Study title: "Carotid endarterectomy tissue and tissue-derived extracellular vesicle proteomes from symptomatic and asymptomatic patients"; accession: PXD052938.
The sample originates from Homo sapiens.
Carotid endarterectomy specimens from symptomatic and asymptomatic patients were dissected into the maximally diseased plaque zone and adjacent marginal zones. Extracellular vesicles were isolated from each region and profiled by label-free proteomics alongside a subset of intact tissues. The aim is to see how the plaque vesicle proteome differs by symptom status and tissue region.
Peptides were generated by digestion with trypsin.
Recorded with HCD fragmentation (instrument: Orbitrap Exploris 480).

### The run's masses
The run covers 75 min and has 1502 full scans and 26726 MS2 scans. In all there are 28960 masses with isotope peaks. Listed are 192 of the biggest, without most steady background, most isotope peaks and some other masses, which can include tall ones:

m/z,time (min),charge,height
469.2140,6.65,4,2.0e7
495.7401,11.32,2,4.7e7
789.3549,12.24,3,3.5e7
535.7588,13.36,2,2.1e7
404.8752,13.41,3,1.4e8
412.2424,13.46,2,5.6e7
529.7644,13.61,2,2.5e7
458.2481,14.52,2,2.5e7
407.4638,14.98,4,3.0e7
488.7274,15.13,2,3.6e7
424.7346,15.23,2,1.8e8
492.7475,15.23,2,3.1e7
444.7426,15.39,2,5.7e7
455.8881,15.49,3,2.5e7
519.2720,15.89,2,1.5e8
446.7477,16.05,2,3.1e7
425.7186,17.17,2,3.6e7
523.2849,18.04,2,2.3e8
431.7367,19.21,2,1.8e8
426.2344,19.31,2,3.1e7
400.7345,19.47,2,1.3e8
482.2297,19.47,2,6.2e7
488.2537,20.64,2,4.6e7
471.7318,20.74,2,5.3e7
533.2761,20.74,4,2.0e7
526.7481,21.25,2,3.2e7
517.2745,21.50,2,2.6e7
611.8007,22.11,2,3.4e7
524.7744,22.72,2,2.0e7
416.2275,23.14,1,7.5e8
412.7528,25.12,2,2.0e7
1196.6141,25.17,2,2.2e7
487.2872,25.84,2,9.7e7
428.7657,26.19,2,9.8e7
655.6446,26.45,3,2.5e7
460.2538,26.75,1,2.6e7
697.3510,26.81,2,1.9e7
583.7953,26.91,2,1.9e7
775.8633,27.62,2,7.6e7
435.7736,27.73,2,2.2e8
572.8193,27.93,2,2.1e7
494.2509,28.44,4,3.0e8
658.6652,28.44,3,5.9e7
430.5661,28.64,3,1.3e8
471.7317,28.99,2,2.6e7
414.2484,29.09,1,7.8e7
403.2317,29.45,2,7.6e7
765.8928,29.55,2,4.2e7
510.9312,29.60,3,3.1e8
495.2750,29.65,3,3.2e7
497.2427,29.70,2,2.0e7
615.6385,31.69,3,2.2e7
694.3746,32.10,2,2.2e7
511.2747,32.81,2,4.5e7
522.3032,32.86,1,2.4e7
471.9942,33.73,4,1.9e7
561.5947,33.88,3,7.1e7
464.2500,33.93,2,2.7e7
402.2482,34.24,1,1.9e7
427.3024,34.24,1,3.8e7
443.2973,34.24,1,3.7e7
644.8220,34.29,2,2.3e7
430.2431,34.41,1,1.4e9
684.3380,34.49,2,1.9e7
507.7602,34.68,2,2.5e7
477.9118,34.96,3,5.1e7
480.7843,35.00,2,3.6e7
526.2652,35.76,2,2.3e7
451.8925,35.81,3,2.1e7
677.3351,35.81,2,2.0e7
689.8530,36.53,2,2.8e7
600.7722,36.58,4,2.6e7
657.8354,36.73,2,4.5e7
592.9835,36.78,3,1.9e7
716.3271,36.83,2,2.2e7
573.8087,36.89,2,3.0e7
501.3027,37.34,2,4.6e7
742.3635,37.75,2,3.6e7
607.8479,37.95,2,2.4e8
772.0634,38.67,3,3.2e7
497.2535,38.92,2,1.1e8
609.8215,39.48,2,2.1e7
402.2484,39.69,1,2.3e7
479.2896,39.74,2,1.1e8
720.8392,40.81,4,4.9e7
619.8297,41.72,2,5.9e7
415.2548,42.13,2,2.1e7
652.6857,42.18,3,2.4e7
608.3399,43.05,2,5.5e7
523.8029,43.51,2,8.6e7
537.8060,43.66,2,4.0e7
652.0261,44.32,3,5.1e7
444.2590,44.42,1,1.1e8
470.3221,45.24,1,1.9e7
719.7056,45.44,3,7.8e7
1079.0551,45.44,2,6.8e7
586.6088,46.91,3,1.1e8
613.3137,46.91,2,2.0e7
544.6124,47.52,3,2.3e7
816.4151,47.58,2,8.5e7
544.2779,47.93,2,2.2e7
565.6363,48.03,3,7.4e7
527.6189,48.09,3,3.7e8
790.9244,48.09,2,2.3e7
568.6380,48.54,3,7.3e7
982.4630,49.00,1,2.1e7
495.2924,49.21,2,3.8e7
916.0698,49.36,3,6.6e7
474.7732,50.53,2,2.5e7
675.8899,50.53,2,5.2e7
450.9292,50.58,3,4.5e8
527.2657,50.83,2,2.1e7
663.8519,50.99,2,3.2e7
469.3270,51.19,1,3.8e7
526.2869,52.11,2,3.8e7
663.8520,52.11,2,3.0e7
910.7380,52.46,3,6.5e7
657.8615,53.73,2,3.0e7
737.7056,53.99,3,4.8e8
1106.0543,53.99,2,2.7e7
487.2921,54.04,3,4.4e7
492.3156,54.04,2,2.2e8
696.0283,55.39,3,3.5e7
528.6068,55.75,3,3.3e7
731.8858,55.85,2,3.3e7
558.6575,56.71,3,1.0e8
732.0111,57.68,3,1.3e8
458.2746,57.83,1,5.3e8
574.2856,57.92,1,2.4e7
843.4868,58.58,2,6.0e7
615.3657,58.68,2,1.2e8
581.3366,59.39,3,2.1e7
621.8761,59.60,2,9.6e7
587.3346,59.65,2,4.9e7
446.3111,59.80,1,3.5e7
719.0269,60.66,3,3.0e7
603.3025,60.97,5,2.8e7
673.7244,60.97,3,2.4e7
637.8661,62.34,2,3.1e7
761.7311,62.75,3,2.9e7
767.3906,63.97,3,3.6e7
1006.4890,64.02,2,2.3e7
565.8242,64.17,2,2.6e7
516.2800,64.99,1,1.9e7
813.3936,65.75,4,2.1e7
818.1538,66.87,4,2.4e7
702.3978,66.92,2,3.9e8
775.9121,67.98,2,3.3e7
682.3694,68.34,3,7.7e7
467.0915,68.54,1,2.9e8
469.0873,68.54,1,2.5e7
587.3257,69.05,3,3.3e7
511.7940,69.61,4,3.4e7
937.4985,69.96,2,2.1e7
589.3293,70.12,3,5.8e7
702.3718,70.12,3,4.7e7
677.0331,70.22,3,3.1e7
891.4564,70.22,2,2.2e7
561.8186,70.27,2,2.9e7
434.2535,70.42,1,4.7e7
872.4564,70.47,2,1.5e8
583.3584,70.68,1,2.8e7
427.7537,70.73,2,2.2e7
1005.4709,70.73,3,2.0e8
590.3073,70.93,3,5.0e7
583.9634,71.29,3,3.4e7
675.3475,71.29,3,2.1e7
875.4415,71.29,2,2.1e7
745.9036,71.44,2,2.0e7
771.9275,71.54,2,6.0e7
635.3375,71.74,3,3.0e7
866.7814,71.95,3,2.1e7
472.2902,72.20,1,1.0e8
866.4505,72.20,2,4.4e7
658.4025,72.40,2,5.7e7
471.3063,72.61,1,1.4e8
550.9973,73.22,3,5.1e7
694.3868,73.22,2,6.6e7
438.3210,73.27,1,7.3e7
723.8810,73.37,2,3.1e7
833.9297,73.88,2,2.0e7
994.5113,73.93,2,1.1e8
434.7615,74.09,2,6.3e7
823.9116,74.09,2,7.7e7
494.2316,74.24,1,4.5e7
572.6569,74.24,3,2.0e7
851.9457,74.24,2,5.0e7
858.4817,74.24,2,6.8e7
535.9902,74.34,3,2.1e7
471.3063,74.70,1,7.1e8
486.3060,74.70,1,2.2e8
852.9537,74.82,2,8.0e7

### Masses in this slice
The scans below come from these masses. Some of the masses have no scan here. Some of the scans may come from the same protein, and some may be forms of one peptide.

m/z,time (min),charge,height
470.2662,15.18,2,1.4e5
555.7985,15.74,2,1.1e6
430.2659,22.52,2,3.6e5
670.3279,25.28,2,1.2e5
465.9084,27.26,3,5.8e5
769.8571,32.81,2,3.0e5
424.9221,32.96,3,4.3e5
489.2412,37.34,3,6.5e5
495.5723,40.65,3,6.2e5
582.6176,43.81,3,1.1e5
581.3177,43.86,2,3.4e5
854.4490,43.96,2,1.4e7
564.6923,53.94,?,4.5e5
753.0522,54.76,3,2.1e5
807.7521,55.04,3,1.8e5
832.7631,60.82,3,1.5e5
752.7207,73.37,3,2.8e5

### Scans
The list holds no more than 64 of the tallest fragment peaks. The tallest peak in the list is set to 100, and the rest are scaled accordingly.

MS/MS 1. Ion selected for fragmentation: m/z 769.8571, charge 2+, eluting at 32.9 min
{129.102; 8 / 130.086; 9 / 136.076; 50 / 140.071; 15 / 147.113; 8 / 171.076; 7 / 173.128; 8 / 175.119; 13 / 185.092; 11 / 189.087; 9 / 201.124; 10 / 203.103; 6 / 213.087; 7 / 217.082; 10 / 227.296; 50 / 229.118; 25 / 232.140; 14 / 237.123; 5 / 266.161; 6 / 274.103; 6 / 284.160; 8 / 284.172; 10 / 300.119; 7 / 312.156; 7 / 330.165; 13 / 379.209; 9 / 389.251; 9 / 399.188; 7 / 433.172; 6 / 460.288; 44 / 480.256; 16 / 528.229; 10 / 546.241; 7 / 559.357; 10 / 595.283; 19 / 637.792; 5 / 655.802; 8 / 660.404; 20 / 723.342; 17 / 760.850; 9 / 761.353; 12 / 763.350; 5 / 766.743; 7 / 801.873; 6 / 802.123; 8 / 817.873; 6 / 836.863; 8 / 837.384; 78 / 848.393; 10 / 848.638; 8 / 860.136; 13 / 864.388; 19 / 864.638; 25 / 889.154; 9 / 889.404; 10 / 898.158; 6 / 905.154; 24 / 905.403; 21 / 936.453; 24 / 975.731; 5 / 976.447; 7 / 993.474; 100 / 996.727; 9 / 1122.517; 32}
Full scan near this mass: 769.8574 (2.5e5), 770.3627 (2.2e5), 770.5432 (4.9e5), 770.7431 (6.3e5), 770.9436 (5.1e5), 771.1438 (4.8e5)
Ions assigned:
  175.119 y1 +R
  232.140 y2 +G
  379.209 y3 +F
  480.256 y4 +T
  595.283 y5 +D
  723.342 y6 +Q
  837.384 y7 +N
  936.453 y8 +V
  993.474 y9 +G
  1122.517 y10 +E
  655.802 y12++ +TS
  229.118 b2 +LD
  330.165 b3 +T
  546.241 b5 +SE
  976.447 y9-NH3
  312.156 b3-H2O
  399.188 b4-H2O
  528.229 b5-H2O
  201.124 a2
  760.850 parent-H2O++
  171.076 int(TS-H2O)
  189.087 int(TS)
  217.082 int(DT)
  274.103 int(SEG)
  761.353 parent-H2O++ 13C
Candidate sequences:
1. LDTSEGVNQDTFGR	high
Protein: Collagen alpha-3(VI) chain (COL6A3, P12111)

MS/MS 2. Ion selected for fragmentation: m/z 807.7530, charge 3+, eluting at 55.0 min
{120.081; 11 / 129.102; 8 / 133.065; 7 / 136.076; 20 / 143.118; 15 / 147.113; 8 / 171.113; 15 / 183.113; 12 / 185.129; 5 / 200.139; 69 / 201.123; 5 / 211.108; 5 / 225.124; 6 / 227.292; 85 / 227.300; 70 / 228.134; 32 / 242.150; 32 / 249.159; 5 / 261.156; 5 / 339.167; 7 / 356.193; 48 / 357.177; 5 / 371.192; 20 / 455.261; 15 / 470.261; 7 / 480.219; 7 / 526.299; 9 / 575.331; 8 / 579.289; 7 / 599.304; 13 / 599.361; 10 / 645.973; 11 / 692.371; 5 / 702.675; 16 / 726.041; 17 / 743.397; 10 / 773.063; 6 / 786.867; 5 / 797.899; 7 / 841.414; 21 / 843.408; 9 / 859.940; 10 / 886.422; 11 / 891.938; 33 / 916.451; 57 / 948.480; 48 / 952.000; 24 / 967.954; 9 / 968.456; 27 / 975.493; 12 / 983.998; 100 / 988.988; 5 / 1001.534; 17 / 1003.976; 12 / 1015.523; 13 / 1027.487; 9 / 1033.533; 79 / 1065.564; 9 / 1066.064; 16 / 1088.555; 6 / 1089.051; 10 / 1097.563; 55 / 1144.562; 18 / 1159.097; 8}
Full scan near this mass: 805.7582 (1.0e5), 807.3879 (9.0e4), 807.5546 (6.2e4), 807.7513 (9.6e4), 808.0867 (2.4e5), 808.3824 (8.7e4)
Ions assigned:
  1027.487 y9
  797.899 y14++
  841.414 y15++ +S
  891.938 y16++ +T
  948.480 y17++ +L
  983.998 y18++ +A
  1033.533 y19++ +V
  1097.563 y20++ +Q
  228.134 b2 +NL
  356.193 b3 +Q
  455.261 b4 +V
  526.299 b5 +A
  1088.555 b20++
  859.940 y16-CH4SO++
  952.000 y18-CH4SO++
  975.493 y18-NH3++
  1001.534 y19-CH4SO++
  1065.564 y20-CH4SO++
  1089.051 y20-NH3++
  211.108 b2-NH3
  339.167 b3-NH3
  200.139 a2
  143.118 int(VA-CO)
  171.113 int(VA)
  183.113 int(SL-H2O)
  185.129 int(AL)
  201.123 int(SL)
  242.150 int(LQ)
  120.081 F immonium
  1066.064 y20-CH4SO++ 13C
Candidate sequences:
1. NLQVALTSKQ(-nh3)QSLETAM(ox)SFVAR	very low
2. NLQVALTSKQQ(-nh3)SLETAM(ox)SFVAR	very low
Protein: Collagen alpha-3(VI) chain (COL6A3, P12111), if the peptide is right

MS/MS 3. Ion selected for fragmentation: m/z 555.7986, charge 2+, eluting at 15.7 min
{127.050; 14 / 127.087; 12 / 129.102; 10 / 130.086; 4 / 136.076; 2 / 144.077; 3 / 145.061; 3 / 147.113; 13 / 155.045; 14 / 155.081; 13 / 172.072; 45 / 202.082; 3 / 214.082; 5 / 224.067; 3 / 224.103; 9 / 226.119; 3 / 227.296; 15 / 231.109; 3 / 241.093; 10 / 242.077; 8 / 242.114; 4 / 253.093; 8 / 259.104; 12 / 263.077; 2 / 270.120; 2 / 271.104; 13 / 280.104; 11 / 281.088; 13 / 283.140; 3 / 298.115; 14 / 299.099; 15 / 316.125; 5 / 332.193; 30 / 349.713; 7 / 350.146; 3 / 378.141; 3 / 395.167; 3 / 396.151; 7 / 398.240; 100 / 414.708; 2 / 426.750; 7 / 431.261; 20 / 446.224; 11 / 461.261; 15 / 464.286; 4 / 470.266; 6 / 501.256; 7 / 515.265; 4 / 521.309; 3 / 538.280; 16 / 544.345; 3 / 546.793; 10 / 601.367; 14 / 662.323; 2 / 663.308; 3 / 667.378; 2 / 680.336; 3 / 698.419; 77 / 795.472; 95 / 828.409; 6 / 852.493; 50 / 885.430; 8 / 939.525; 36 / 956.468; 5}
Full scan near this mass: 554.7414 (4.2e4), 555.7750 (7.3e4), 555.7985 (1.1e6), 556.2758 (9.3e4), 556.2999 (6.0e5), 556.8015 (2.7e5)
Ions assigned:
  147.113 y1 +K
  332.193 y3 +GQ
  431.261 y4 +V
  544.345 y5 +I
  601.367 y6 +G
  698.419 y7 +P
  349.713 y7++
  795.472 y8 +P
  398.240 y8++
  852.493 y9 +G
  426.750 y9++
  939.525 y10 +S
  470.266 y10++
  172.072 b2 +GN
  259.104 b3 +S
  316.125 b4 +G
  680.336 b8
  129.102 y1-H2O
  130.086 y1-NH3
  461.261 y10-H2O++
  155.045 b2-NH3
  241.093 b3-H2O
  242.077 b3-NH3
  298.115 b4-H2O
  299.099 b4-NH3
  395.167 b5-H2O
  396.151 b5-NH3
  662.323 b8-H2O
  663.308 b8-NH3
  144.077 a2
  231.109 a3
  546.793 parent-H2O++
  127.050 int(SG-H2O)
  127.087 int(GP-CO)
  145.061 int(SG)
  155.081 int(GP)
  202.082 int(NS)
  224.103 int(SGP-H2O)
  242.114 int(SGP)
  464.286 int(PPGIV)
  521.309 int(PPGIVG)
Candidate sequences:
1. GNSGPPGIVGQK	high
Protein: Collagen alpha-3(VI) chain (COL6A3, P12111)

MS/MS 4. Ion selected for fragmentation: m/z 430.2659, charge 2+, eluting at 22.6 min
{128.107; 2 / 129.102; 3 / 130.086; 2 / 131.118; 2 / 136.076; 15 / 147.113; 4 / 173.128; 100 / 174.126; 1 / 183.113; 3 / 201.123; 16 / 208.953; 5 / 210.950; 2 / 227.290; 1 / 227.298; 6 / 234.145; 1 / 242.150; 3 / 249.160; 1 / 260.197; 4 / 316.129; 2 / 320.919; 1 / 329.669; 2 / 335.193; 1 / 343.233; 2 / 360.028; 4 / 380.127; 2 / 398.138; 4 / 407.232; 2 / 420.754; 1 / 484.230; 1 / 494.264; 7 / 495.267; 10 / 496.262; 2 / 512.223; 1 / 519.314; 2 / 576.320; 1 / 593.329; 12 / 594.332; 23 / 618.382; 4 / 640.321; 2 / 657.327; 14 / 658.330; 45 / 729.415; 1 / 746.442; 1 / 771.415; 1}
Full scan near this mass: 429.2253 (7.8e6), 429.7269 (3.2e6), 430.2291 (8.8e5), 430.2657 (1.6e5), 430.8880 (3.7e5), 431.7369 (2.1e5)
Ions assigned:
  147.113 y1 +K
  234.145 y2 +S
  335.193 y3 +T
  519.314 y5 +AL
  618.382 y6 +V
  746.442 y7 +Q
  242.150 b2 +LQ
  129.102 y1-H2O
  130.086 y1-NH3
  729.415 y7-NH3
Candidate sequences:
1. LQVALTSK	fairly high
Protein: Collagen alpha-3(VI) chain (COL6A3, P12111)

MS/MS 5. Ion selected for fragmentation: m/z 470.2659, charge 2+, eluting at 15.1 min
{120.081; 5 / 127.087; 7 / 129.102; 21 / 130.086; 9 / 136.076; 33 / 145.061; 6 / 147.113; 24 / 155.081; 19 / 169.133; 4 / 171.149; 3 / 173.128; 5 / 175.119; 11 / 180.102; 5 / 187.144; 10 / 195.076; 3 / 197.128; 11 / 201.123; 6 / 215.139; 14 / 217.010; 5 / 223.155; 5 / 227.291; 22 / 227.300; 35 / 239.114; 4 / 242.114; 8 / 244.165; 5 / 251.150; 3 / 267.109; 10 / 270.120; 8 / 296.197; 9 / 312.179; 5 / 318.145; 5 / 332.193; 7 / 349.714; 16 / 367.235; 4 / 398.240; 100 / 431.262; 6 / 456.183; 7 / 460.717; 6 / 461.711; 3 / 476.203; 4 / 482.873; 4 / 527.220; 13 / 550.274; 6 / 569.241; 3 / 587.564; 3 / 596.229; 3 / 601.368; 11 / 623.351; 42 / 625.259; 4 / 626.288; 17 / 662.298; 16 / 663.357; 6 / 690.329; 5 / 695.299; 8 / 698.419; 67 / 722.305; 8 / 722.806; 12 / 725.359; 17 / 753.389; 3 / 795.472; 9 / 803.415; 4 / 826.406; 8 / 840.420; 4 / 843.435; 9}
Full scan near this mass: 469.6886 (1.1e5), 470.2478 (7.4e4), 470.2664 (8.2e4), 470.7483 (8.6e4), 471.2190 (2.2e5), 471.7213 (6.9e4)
Relative to scan 3, this peptide measures about 171.07 Da lighter. The peaks in common include scan 3's y1, y3, y4, y6, y7, y7++, y8 and y8++. Moved by the same mass: scan 3's b4 to 145.061 (b2 here).
Ions assigned:
  147.113 y1 +K
  332.193 y3 +GQ
  431.262 y4 +V
  601.368 y6 +GI
  698.419 y7 +P
  349.714 y7++
  795.472 y8 +P
  398.240 y8++
  145.061 b2 +SG
  242.114 b3 +P
  129.102 y1-H2O
  130.086 y1-NH3
  367.235 int(PGIV)
Candidate sequences:
1. SGPPGIVGQK	high
Protein: Collagen alpha-3(VI) chain (COL6A3, P12111)

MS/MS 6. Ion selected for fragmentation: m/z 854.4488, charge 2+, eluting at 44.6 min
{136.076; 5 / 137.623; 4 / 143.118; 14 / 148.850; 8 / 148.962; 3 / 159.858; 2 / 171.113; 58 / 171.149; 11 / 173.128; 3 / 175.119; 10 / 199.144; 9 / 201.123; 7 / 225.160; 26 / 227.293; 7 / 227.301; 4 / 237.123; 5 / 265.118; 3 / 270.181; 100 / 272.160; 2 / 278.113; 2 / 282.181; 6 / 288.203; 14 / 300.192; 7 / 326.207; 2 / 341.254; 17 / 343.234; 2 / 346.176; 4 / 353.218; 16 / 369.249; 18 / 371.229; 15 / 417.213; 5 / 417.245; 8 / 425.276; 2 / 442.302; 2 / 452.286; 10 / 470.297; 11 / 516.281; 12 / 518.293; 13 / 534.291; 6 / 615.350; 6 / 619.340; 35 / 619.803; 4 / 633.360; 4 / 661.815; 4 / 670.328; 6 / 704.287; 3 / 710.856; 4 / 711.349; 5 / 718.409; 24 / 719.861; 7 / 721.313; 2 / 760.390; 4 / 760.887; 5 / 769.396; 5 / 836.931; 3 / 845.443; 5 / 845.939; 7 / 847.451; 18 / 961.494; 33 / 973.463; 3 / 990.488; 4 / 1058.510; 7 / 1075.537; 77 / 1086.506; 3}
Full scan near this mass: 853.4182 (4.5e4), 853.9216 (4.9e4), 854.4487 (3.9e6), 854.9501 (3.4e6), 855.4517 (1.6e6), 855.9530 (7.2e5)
Ions assigned:
  175.119 y1 +R
  288.203 y2 +I
  417.245 y3 +E
  518.293 y4 +T
  619.340 y5 +T
  718.409 y6 +V
  847.451 y7 +E
  961.494 y8 +N
  1075.537 y9 +N
  619.803 y10++ +Y
  670.328 y11++ +T
  719.861 y12++ +V
  769.396 y13++ +V
  171.113 b2 +VA
  270.181 b3 +V
  369.249 b4 +V
  470.297 b5 +T
  633.360 b6 +Y
  990.488 b9 +NNE
  1058.510 y9-NH3
  661.815 y11-NH3++
  710.856 y12-H2O++
  711.349 y12-NH3++
  760.390 y13-H2O++
  760.887 y13-NH3++
  452.286 b5-H2O
  615.350 b6-H2O
  973.463 b9-NH3
  143.118 a2
  341.254 a4
  442.302 a5
  845.443 parent-H2O++
  845.939 parent-NH3++
  171.149 int(VV-CO)
  173.128 int(VT-CO)
  199.144 int(VV)
  201.123 int(VT)
  237.123 int(TY-CO)
  265.118 int(TY)
  278.113 int(YN)
  282.181 int(VVT-H2O)
  300.192 int(VVT)
  371.229 int(AVVT)
  136.076 Y immonium
Candidate sequences:
1. VAVVTYNNEVTTEIR	high
Protein: Collagen alpha-3(VI) chain (COL6A3, P12111)

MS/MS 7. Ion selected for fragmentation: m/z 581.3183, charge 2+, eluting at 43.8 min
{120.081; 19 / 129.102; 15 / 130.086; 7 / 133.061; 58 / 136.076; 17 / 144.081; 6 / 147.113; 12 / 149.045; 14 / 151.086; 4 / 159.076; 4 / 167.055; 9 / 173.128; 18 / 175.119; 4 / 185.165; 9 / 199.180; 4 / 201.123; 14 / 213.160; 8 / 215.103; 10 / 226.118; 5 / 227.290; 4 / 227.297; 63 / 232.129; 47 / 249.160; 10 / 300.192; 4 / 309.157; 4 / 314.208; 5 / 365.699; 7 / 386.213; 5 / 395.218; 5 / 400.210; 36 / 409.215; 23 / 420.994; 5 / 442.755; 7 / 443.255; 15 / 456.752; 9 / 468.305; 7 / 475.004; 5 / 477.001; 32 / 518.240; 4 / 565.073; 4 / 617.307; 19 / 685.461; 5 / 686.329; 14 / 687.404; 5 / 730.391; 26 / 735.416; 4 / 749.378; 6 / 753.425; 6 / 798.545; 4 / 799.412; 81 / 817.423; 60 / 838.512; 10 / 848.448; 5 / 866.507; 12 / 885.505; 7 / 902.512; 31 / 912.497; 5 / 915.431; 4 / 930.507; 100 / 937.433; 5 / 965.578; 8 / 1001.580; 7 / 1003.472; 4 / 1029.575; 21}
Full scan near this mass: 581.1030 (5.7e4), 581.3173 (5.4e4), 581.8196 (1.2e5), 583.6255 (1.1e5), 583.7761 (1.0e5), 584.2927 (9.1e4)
Ions assigned:
  133.061 y1 +N
  232.129 y2 +V
  518.240 b4
  617.307 b5 +V
  309.157 b5++
  730.391 b6 +L
  365.699 b6++
  817.423 b7 +S
  409.215 b7++
  930.507 b8 +I
  1029.575 b9 +V
  215.103 y2-NH3
  753.425 b7-CH4SO
  799.412 b7-H2O
  400.210 b7-H2O++
  866.507 b8-CH4SO
  912.497 b8-H2O
  456.752 b8-H2O++
  965.578 b9-CH4SO
  902.512 a8
  1001.580 a9
  173.128 int(LS-CO)
  185.165 int(VL-CO)
  201.123 int(LS)
  213.160 int(VL)
  300.192 int(VLS)
  314.208 int(LSI)
Candidate sequences:
1. M(ox)RDVVLSIVN	high
Protein: Collagen alpha-3(VI) chain (COL6A3, P12111)

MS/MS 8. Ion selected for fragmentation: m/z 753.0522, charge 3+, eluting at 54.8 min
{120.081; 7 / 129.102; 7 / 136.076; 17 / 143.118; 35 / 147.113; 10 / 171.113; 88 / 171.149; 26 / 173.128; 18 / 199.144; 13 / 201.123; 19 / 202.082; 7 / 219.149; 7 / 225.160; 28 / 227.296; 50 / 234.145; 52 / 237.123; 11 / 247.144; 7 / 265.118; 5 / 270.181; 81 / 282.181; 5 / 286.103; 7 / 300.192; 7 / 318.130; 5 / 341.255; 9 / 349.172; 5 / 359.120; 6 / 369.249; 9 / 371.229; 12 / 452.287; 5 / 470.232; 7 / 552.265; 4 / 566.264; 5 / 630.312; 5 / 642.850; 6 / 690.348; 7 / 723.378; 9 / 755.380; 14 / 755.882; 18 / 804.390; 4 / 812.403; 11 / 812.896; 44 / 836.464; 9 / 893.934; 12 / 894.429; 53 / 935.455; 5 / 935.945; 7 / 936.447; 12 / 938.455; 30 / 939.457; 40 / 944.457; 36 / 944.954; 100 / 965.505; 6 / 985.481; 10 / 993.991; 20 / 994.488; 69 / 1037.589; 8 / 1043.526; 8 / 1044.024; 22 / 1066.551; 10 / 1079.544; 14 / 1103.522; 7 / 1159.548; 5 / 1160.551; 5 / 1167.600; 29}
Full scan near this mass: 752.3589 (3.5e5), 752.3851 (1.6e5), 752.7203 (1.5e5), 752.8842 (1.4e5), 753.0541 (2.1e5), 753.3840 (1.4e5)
Relative to scan 6, the neutral mass is about 549.25 Da heavier. Shared peaks include scan 6's b2, b3 and b4. Shifted by that mass, divided by the ion's charge: scan 6's y10++ to 894.429 (y15++ here), y11++ to 944.954 (y16++ here), y12++ to 994.488 (y17++ here), y13++ to 1044.024 (y18++ here).
Ions assigned:
  147.113 y1 +K
  234.145 y2 +S
  349.172 y3 +D
  723.378 y6 +RFA
  836.464 y7 +I
  965.505 y8 +E
  1066.551 y9 +T
  1167.600 y10 +T
  755.380 y13++ +NEV
  812.896 y14++ +N(deam)
  894.429 y15++ +Y
  944.954 y16++ +T
  994.488 y17++ +V
  1044.024 y18++ +V
  1079.544 y19++ +A
  171.113 b2 +VA
  270.181 b3 +V
  369.249 b4 +V
  129.102 y1-H2O
  935.945 y16-H2O++
  985.481 y17-H2O++
  452.287 b5-H2O
  143.118 a2
  341.255 a4
  171.149 int(VV-CO)
  173.128 int(VT-CO)
  199.144 int(VV)
  201.123 int(VT)
  237.123 int(TY-CO)
  265.118 int(TY)
  282.181 int(VVT-H2O)
  300.192 int(VVT)
  359.120 int(N(deam)NE)
  371.229 int(AVVT)
  120.081 F immonium
  136.076 Y immonium
  755.882 y13++ 13C
  936.447 y16-H2O++ 13C
Candidate sequences:
1. VAVVTYN(deam)NEVTTEIRFADSK	medium
2. VAVVTYNN(deam)EVTTEIRFADSK	very low
Protein: Collagen alpha-3(VI) chain (COL6A3, P12111)

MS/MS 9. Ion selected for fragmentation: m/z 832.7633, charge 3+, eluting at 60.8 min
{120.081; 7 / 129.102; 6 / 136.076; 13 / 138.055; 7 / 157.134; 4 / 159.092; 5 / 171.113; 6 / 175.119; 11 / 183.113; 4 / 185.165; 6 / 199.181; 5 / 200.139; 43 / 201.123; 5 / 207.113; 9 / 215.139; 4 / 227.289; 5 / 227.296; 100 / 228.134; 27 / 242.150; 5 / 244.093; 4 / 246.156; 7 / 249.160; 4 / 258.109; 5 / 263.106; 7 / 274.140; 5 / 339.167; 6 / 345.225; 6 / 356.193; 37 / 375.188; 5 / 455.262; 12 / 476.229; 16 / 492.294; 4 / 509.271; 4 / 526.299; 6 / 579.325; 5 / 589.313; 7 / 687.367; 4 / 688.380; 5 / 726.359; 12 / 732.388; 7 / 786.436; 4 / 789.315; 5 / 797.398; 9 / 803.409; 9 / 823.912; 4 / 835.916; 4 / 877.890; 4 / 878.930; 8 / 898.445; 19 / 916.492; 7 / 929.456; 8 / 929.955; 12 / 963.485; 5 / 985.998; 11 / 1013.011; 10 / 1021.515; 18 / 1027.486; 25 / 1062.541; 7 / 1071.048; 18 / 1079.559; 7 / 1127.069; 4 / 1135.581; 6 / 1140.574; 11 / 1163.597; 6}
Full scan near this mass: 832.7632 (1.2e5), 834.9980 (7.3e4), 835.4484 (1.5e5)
Ions assigned:
  175.119 y1 +R
  246.156 y2 +A
  345.225 y3 +V
  492.294 y4 +F
  579.325 y5 +S
  726.359 y6 +M(ox)
  797.398 y7 +A
  898.445 y8 +T
  1027.486 y9 +E
  1140.574 y10 +L
  878.930 y15++
  929.456 y16++ +T
  985.998 y17++ +L
  1021.515 y18++ +A
  1071.048 y19++ +V
  228.134 b2 +NL
  356.193 b3 +Q
  455.262 b4 +V
  526.299 b5 +A
  963.485 y9-CH4SO
  1013.011 y18-NH3++
  1062.541 y19-NH3++
  339.167 b3-NH3
  509.271 b5-NH3
  200.139 a2
  171.113 int(VA)
  183.113 int(SL-H2O)
  201.123 int(SL)
  215.139 int(LT)
  242.150 int(LQ)
  274.140 int(SK(cm))
  375.188 int(TSK(cm))
  120.081 F immonium
  929.955 y16++ 13C
Candidate sequences:
1. NLQVALTSK(cm)QQSLETAM(ox)SFVAR	medium
Protein: Collagen alpha-3(VI) chain (COL6A3, P12111), if the peptide is right

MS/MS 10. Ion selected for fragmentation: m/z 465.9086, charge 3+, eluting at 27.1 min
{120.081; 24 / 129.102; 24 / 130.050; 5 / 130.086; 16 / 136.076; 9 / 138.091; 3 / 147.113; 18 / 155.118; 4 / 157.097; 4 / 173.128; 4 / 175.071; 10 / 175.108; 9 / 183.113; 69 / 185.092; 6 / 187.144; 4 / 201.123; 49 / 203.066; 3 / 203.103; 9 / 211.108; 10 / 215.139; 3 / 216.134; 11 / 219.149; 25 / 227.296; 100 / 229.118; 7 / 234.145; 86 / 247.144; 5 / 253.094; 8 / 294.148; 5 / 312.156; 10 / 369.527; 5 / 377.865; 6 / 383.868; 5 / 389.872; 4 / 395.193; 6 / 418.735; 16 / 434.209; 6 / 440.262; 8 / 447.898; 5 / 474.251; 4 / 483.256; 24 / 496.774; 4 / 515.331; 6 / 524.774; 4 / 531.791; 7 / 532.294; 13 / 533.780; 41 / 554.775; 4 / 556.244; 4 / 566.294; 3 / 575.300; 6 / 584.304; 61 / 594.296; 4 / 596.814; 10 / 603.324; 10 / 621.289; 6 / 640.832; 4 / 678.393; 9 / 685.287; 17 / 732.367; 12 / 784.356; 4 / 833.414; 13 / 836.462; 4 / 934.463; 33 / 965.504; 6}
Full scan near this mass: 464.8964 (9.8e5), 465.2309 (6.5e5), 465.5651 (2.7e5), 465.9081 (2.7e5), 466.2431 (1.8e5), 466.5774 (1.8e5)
Ions assigned:
  147.113 y1 +K
  234.145 y2 +S
  836.462 y7
  418.735 y7++
  965.504 y8 +E
  483.256 y8++
  533.780 y9++ +T
  584.304 y10++ +T
  389.872 y10+++
  229.118 b2 +EV
  129.102 y1-H2O
  130.086 y1-NH3
  216.134 y2-H2O
  474.251 y8-H2O++
  524.774 y9-H2O++
  575.300 y10-H2O++
  211.108 b2-H2O
  312.156 b3-H2O
  201.123 a2
  175.071 int(DS-CO)
  175.108 int(TT-CO)
  185.092 int(TT-H2O)
  203.066 int(DS)
  203.103 int(TT)
  120.081 F immonium
Candidate sequences:
1. EVTTEIRFADSK	high
Protein: Collagen alpha-3(VI) chain (COL6A3, P12111)

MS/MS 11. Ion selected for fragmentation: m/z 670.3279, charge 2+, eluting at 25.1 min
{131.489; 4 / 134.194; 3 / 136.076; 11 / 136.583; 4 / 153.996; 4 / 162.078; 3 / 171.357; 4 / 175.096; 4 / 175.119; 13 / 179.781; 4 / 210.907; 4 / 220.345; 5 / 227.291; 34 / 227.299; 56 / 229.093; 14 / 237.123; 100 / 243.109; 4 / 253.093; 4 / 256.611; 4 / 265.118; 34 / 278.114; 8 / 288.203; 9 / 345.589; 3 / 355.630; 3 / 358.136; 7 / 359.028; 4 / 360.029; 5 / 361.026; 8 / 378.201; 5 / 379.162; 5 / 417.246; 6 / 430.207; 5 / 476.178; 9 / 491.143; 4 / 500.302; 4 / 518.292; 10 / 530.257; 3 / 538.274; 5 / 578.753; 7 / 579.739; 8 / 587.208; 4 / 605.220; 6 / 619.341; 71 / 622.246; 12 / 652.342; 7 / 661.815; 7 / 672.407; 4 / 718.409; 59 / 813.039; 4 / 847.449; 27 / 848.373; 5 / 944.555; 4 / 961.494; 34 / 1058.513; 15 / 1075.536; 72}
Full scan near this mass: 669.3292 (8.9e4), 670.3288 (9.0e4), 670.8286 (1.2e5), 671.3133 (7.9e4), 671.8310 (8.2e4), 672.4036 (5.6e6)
Relative to scan 6, the neutral mass is about 368.24 Da lighter. The peaks in common include scan 6's y2, y3, y4, y5, y6, y7, y8 and y9. Shifted by that mass: scan 6's b6 to 265.118 (b2 here), b9 to 622.246 (b5 here).
Ions assigned:
  175.119 y1 +R
  288.203 y2 +I
  417.246 y3 +E
  518.292 y4 +T
  619.341 y5 +T
  718.409 y6 +V
  847.449 y7 +E
  961.494 y8 +N
  1075.536 y9 +N
  538.274 y9++
  265.118 b2 +TY
  379.162 b3 +N
  622.246 b5 +NE
  1058.513 y9-NH3
  476.178 b4-NH3
  605.220 b5-NH3
  237.123 a2
  661.815 parent-NH3++
  229.093 int(NN)
  278.114 int(YN)
  358.136 int(NNE)
  136.076 Y immonium
Candidate sequences:
1. TYNNEVTTEIR	high
Protein: Collagen alpha-3(VI) chain (COL6A3, P12111)

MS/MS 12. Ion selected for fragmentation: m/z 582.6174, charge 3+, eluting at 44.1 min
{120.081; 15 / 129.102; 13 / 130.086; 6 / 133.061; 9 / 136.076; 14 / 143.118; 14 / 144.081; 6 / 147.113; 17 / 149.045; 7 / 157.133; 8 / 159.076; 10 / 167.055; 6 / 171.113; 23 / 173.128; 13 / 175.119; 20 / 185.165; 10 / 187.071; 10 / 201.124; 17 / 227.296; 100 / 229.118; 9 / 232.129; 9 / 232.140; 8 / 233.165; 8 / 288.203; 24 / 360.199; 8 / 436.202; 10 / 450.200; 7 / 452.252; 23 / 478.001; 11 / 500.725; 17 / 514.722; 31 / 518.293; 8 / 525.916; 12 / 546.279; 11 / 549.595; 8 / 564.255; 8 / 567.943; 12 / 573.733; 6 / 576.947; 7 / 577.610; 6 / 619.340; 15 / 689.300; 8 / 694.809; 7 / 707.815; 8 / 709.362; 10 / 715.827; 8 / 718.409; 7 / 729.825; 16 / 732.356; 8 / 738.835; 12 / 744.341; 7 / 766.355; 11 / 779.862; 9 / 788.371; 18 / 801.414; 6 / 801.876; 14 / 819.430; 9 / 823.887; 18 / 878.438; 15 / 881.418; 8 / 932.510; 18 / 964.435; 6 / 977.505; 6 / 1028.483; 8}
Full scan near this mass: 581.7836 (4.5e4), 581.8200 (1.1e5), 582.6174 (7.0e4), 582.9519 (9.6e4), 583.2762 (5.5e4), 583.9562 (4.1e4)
Against scan 6, the neutral mass is about 37.95 Da heavier. Shared peaks include that scan's b2, y1, y2, y4, y5 and y6. Moved by the same mass, divided by the ion's charge: that scan's y11++ to 689.300, y12++ to 738.835, y13++ to 788.371.
Ions assigned:
  175.119 y1 +R
  288.203 y2 +I
  518.293 y4 +TE
  619.340 y5 +T
  718.409 y6 +V
  689.300 y11++
  738.835 y12++ +V
  788.371 y13++ +V
  525.916 y13+++
  823.887 y14++ +A
  549.595 y14+++
  171.113 b2 +VA
  729.825 y12-H2O++
  779.862 y13-NH3++
  143.118 a2
  576.947 parent-NH3+++
  136.076 Y immonium
Candidate sequences:
1. VAVVTYNNEVTTEIR, carrying a calcium ion in place of two protons (+37.947 Da) at an undetermined site	fairly high
Protein: Collagen alpha-3(VI) chain (COL6A3, P12111)

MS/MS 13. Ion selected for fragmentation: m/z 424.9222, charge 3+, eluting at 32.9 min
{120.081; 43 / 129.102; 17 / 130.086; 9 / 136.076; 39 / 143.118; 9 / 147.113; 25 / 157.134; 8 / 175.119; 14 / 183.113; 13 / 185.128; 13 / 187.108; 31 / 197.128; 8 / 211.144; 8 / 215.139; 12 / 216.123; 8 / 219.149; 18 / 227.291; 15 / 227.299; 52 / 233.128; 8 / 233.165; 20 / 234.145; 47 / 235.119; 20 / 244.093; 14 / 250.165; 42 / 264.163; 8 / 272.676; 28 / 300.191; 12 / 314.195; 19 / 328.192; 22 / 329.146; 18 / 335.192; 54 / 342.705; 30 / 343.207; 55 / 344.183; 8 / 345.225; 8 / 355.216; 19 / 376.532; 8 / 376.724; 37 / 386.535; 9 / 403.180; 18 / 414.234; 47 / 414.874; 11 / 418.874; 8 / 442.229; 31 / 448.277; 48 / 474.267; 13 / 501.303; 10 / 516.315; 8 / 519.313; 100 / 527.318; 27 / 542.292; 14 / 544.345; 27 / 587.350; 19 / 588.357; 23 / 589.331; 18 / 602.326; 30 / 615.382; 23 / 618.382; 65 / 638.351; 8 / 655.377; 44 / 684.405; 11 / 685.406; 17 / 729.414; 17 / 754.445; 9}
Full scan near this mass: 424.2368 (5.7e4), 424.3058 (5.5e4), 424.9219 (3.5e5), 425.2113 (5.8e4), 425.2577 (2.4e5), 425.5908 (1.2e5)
Relative to scan 4, this peptide measures about 413.23 Da heavier. Recurring here: scan 4's y1, y2, y3, y5 and y6. Shifted by that mass: scan 4's b2 to 655.377 (b5 here).
Ions assigned:
  147.113 y1 +K
  234.145 y2 +S
  335.192 y3 +T
  448.277 y4 +L
  519.313 y5 +A
  618.382 y6 +V
  300.191 b2 +IK(cm)
  414.234 b3 +N
  527.318 b4 +L
  264.163 b4++
  655.377 b5 +Q
  328.192 b5++
  754.445 b6 +V
  129.102 y1-H2O
  130.086 y1-NH3
  501.303 y5-H2O
  729.414 y7-NH3
  638.351 b5-NH3
  542.292 int(K(cm)NLQ)
Candidate sequences:
1. IK(cm)NLQVALTSK	medium
Protein: Collagen alpha-3(VI) chain (COL6A3, P12111), if the peptide is right

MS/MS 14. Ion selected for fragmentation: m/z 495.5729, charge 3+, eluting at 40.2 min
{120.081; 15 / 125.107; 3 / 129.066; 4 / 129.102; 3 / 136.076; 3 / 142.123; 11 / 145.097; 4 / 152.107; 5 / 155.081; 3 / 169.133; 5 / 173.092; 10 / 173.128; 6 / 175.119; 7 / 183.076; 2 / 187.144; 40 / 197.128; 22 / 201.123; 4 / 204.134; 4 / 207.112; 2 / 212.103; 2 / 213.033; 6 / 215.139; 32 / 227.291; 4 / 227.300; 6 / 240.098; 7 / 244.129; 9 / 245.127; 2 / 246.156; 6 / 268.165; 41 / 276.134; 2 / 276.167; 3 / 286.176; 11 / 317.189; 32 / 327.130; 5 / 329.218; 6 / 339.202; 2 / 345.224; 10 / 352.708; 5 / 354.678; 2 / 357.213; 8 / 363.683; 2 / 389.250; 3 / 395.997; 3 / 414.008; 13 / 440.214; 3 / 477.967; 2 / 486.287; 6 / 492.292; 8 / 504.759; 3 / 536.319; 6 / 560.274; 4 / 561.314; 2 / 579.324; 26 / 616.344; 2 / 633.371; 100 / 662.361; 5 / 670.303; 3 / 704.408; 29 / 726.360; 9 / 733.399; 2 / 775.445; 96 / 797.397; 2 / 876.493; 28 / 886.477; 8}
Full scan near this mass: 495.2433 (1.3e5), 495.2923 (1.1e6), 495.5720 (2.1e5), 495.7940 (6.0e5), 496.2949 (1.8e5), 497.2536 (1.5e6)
Ions assigned:
  175.119 y1 +R
  246.156 y2 +A
  345.224 y3 +V
  492.292 y4 +F
  579.324 y5 +S
  726.360 y6 +M(ox)
  363.683 y6++
  797.397 y7 +A
  561.314 y5-H2O
  662.361 y6-CH4SO
  354.678 y6-H2O++
  733.399 y7-CH4SO
  240.098 b2-H2O
  327.130 b3-H2O
  440.214 b4-H2O
  670.303 b6-H2O
  120.081 F immonium
Candidate sequences:
1. QQ(deam)SLETAM(ox)SFVAR	low
2. Q(deam)QSLETAM(ox)SFVAR	very low
Protein: Collagen alpha-3(VI) chain (COL6A3, P12111)

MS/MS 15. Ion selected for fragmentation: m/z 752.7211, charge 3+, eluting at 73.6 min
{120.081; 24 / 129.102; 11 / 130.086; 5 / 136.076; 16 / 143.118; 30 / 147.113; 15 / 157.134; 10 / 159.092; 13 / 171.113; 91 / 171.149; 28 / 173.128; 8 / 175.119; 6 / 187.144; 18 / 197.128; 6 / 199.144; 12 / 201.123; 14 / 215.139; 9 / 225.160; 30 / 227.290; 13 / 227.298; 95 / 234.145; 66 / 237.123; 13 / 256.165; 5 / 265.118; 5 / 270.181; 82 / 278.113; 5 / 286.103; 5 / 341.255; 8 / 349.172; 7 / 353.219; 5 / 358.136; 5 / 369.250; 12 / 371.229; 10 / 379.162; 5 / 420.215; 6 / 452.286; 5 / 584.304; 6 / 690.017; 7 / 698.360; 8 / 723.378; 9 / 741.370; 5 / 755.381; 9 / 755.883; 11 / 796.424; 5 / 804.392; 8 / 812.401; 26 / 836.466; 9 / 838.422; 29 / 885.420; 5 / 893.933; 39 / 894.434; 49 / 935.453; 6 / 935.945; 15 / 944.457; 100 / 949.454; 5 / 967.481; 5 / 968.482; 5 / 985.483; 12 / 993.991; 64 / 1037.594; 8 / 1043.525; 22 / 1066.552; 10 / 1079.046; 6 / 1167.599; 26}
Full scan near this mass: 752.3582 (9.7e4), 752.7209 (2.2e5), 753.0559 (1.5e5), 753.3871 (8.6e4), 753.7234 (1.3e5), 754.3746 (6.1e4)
Compared with scan 6, this peptide measures about 548.26 Da heavier. Recurring here: scan 6's b2, b3 and b4. Moved by the same mass, divided by the ion's charge: that scan's y1 to 723.378 (y6 here), y2 to 836.466 (y7 here), y4 to 1066.552 (y9 here), y5 to 1167.599 (y10 here), y10++ to 893.933 (y15++ here).
Ions assigned:
  147.113 y1 +K
  234.145 y2 +S
  349.172 y3 +D
  723.378 y6 +RFA
  836.466 y7 +I
  1066.552 y9 +TE
  1167.599 y10 +T
  584.304 y10++
  698.360 y12++ +EV
  755.381 y13++ +N
  812.401 y14++ +N
  893.933 y15++ +Y
  944.457 y16++ +T
  993.991 y17++ +V
  1043.525 y18++ +V
  1079.046 y19++ +A
  171.113 b2 +VA
  270.181 b3 +V
  369.250 b4 +V
  129.102 y1-H2O
  130.086 y1-NH3
  885.420 y15-NH3++
  935.453 y16-H2O++
  935.945 y16-NH3++
  985.483 y17-NH3++
  452.286 b5-H2O
  143.118 a2
  341.255 a4
  171.149 int(VV-CO)
  173.128 int(VT-CO)
  199.144 int(VV)
  201.123 int(VT)
  237.123 int(TY-CO)
  265.118 int(TY)
  278.113 int(YN)
  358.136 int(NNE)
  371.229 int(AVVT)
  379.162 int(TYN)
  120.081 F immonium
  136.076 Y immonium
  755.883 y13++ 13C
  894.434 y15++ 13C
Candidate sequences:
1. VAVVTYNNEVTTEIRFADSK	high
Protein: Collagen alpha-3(VI) chain (COL6A3, P12111)

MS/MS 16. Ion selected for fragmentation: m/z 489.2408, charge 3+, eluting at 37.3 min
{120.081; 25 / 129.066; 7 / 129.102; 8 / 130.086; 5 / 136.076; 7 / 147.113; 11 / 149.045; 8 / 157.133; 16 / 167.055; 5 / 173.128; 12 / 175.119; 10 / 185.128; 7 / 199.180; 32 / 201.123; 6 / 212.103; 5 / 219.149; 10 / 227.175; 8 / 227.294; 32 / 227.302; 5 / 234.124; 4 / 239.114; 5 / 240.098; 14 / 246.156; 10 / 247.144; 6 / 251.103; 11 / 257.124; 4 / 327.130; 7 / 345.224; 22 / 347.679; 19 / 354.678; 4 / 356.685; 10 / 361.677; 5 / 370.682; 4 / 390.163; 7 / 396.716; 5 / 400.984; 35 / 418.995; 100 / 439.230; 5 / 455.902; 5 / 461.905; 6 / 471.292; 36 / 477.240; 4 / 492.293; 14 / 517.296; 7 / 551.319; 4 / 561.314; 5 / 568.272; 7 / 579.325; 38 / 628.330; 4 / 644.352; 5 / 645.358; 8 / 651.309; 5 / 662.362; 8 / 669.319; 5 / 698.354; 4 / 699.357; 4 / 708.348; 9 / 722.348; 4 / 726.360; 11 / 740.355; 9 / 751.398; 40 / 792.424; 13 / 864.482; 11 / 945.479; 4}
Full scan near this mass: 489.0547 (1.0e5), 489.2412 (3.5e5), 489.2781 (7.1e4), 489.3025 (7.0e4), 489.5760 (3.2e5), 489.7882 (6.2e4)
Ions assigned:
  175.119 y1 +R
  246.156 y2 +A
  345.224 y3 +V
  492.293 y4 +F
  579.325 y5 +S
  726.360 y6 +M(ox)
  257.124 b2 +QQ
  669.319 b6
  740.355 b7 +A
  561.314 y5-H2O
  662.362 y6-CH4SO
  708.348 y6-H2O
  354.678 y6-H2O++
  945.479 y9-CH4SO
  239.114 b2-H2O
  240.098 b2-NH3
  327.130 b3-NH3
  439.230 b4-H2O
  568.272 b5-H2O
  651.309 b6-H2O
  722.348 b7-H2O
  120.081 F immonium
Candidate sequences:
1. QQSLET(-h2o)AM(ox)SFVAR	low
2. QQSLE(-h2o)TAM(ox)SFVAR	very low
Protein: Collagen alpha-3(VI) chain (COL6A3, P12111)

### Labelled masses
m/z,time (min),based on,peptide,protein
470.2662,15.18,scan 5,SGPPGIVGQK,COL6A3
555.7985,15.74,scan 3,GNSGPPGIVGQK,COL6A3
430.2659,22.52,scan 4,LQVALTSK,COL6A3
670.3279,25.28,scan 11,TYNNEVTTEIR,COL6A3
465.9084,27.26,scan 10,EVTTEIRFADSK,COL6A3
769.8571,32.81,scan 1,LDTSEGVNQDTFGR,COL6A3
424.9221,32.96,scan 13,IK(cm)NLQVALTSK (uncertain),"COL6A3, if the peptide is right"
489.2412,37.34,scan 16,QQSLET(-h2o)AM(ox)SFVAR (site uncertain),COL6A3
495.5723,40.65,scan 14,QQ(deam)SLETAM(ox)SFVAR (site uncertain),COL6A3
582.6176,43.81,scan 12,"VAVVTYNNEVTTEIR, carrying a calcium ion in place of two protons (+37.947 Da) at an undetermined site",COL6A3
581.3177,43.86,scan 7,M(ox)RDVVLSIVN,COL6A3
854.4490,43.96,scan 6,VAVVTYNNEVTTEIR,COL6A3
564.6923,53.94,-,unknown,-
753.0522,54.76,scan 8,VAVVTYN(deam)NEVTTEIRFADSK (site uncertain),COL6A3
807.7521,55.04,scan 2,NLQVALTSKQ(-nh3)QSLETAM(ox)SFVAR (only a guess),"COL6A3, if the peptide is right"
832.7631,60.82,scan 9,NLQVALTSK(cm)QQSLETAM(ox)SFVAR (uncertain),"COL6A3, if the peptide is right"
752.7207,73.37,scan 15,VAVVTYNNEVTTEIRFADSK,COL6A3

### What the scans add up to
- Scans 1, 3, 4, 5, 6, 7, 8, 10, 11, 12, 14, 15 and 16: 10 peptides of Collagen alpha-3(VI) chain (COL6A3, P12111). These scans cover residues 2344-2355, 2407-2430, 2445-2464 and 2476-2496 of its 3177 residues. Scans 2, 9 and 13 may belong here too.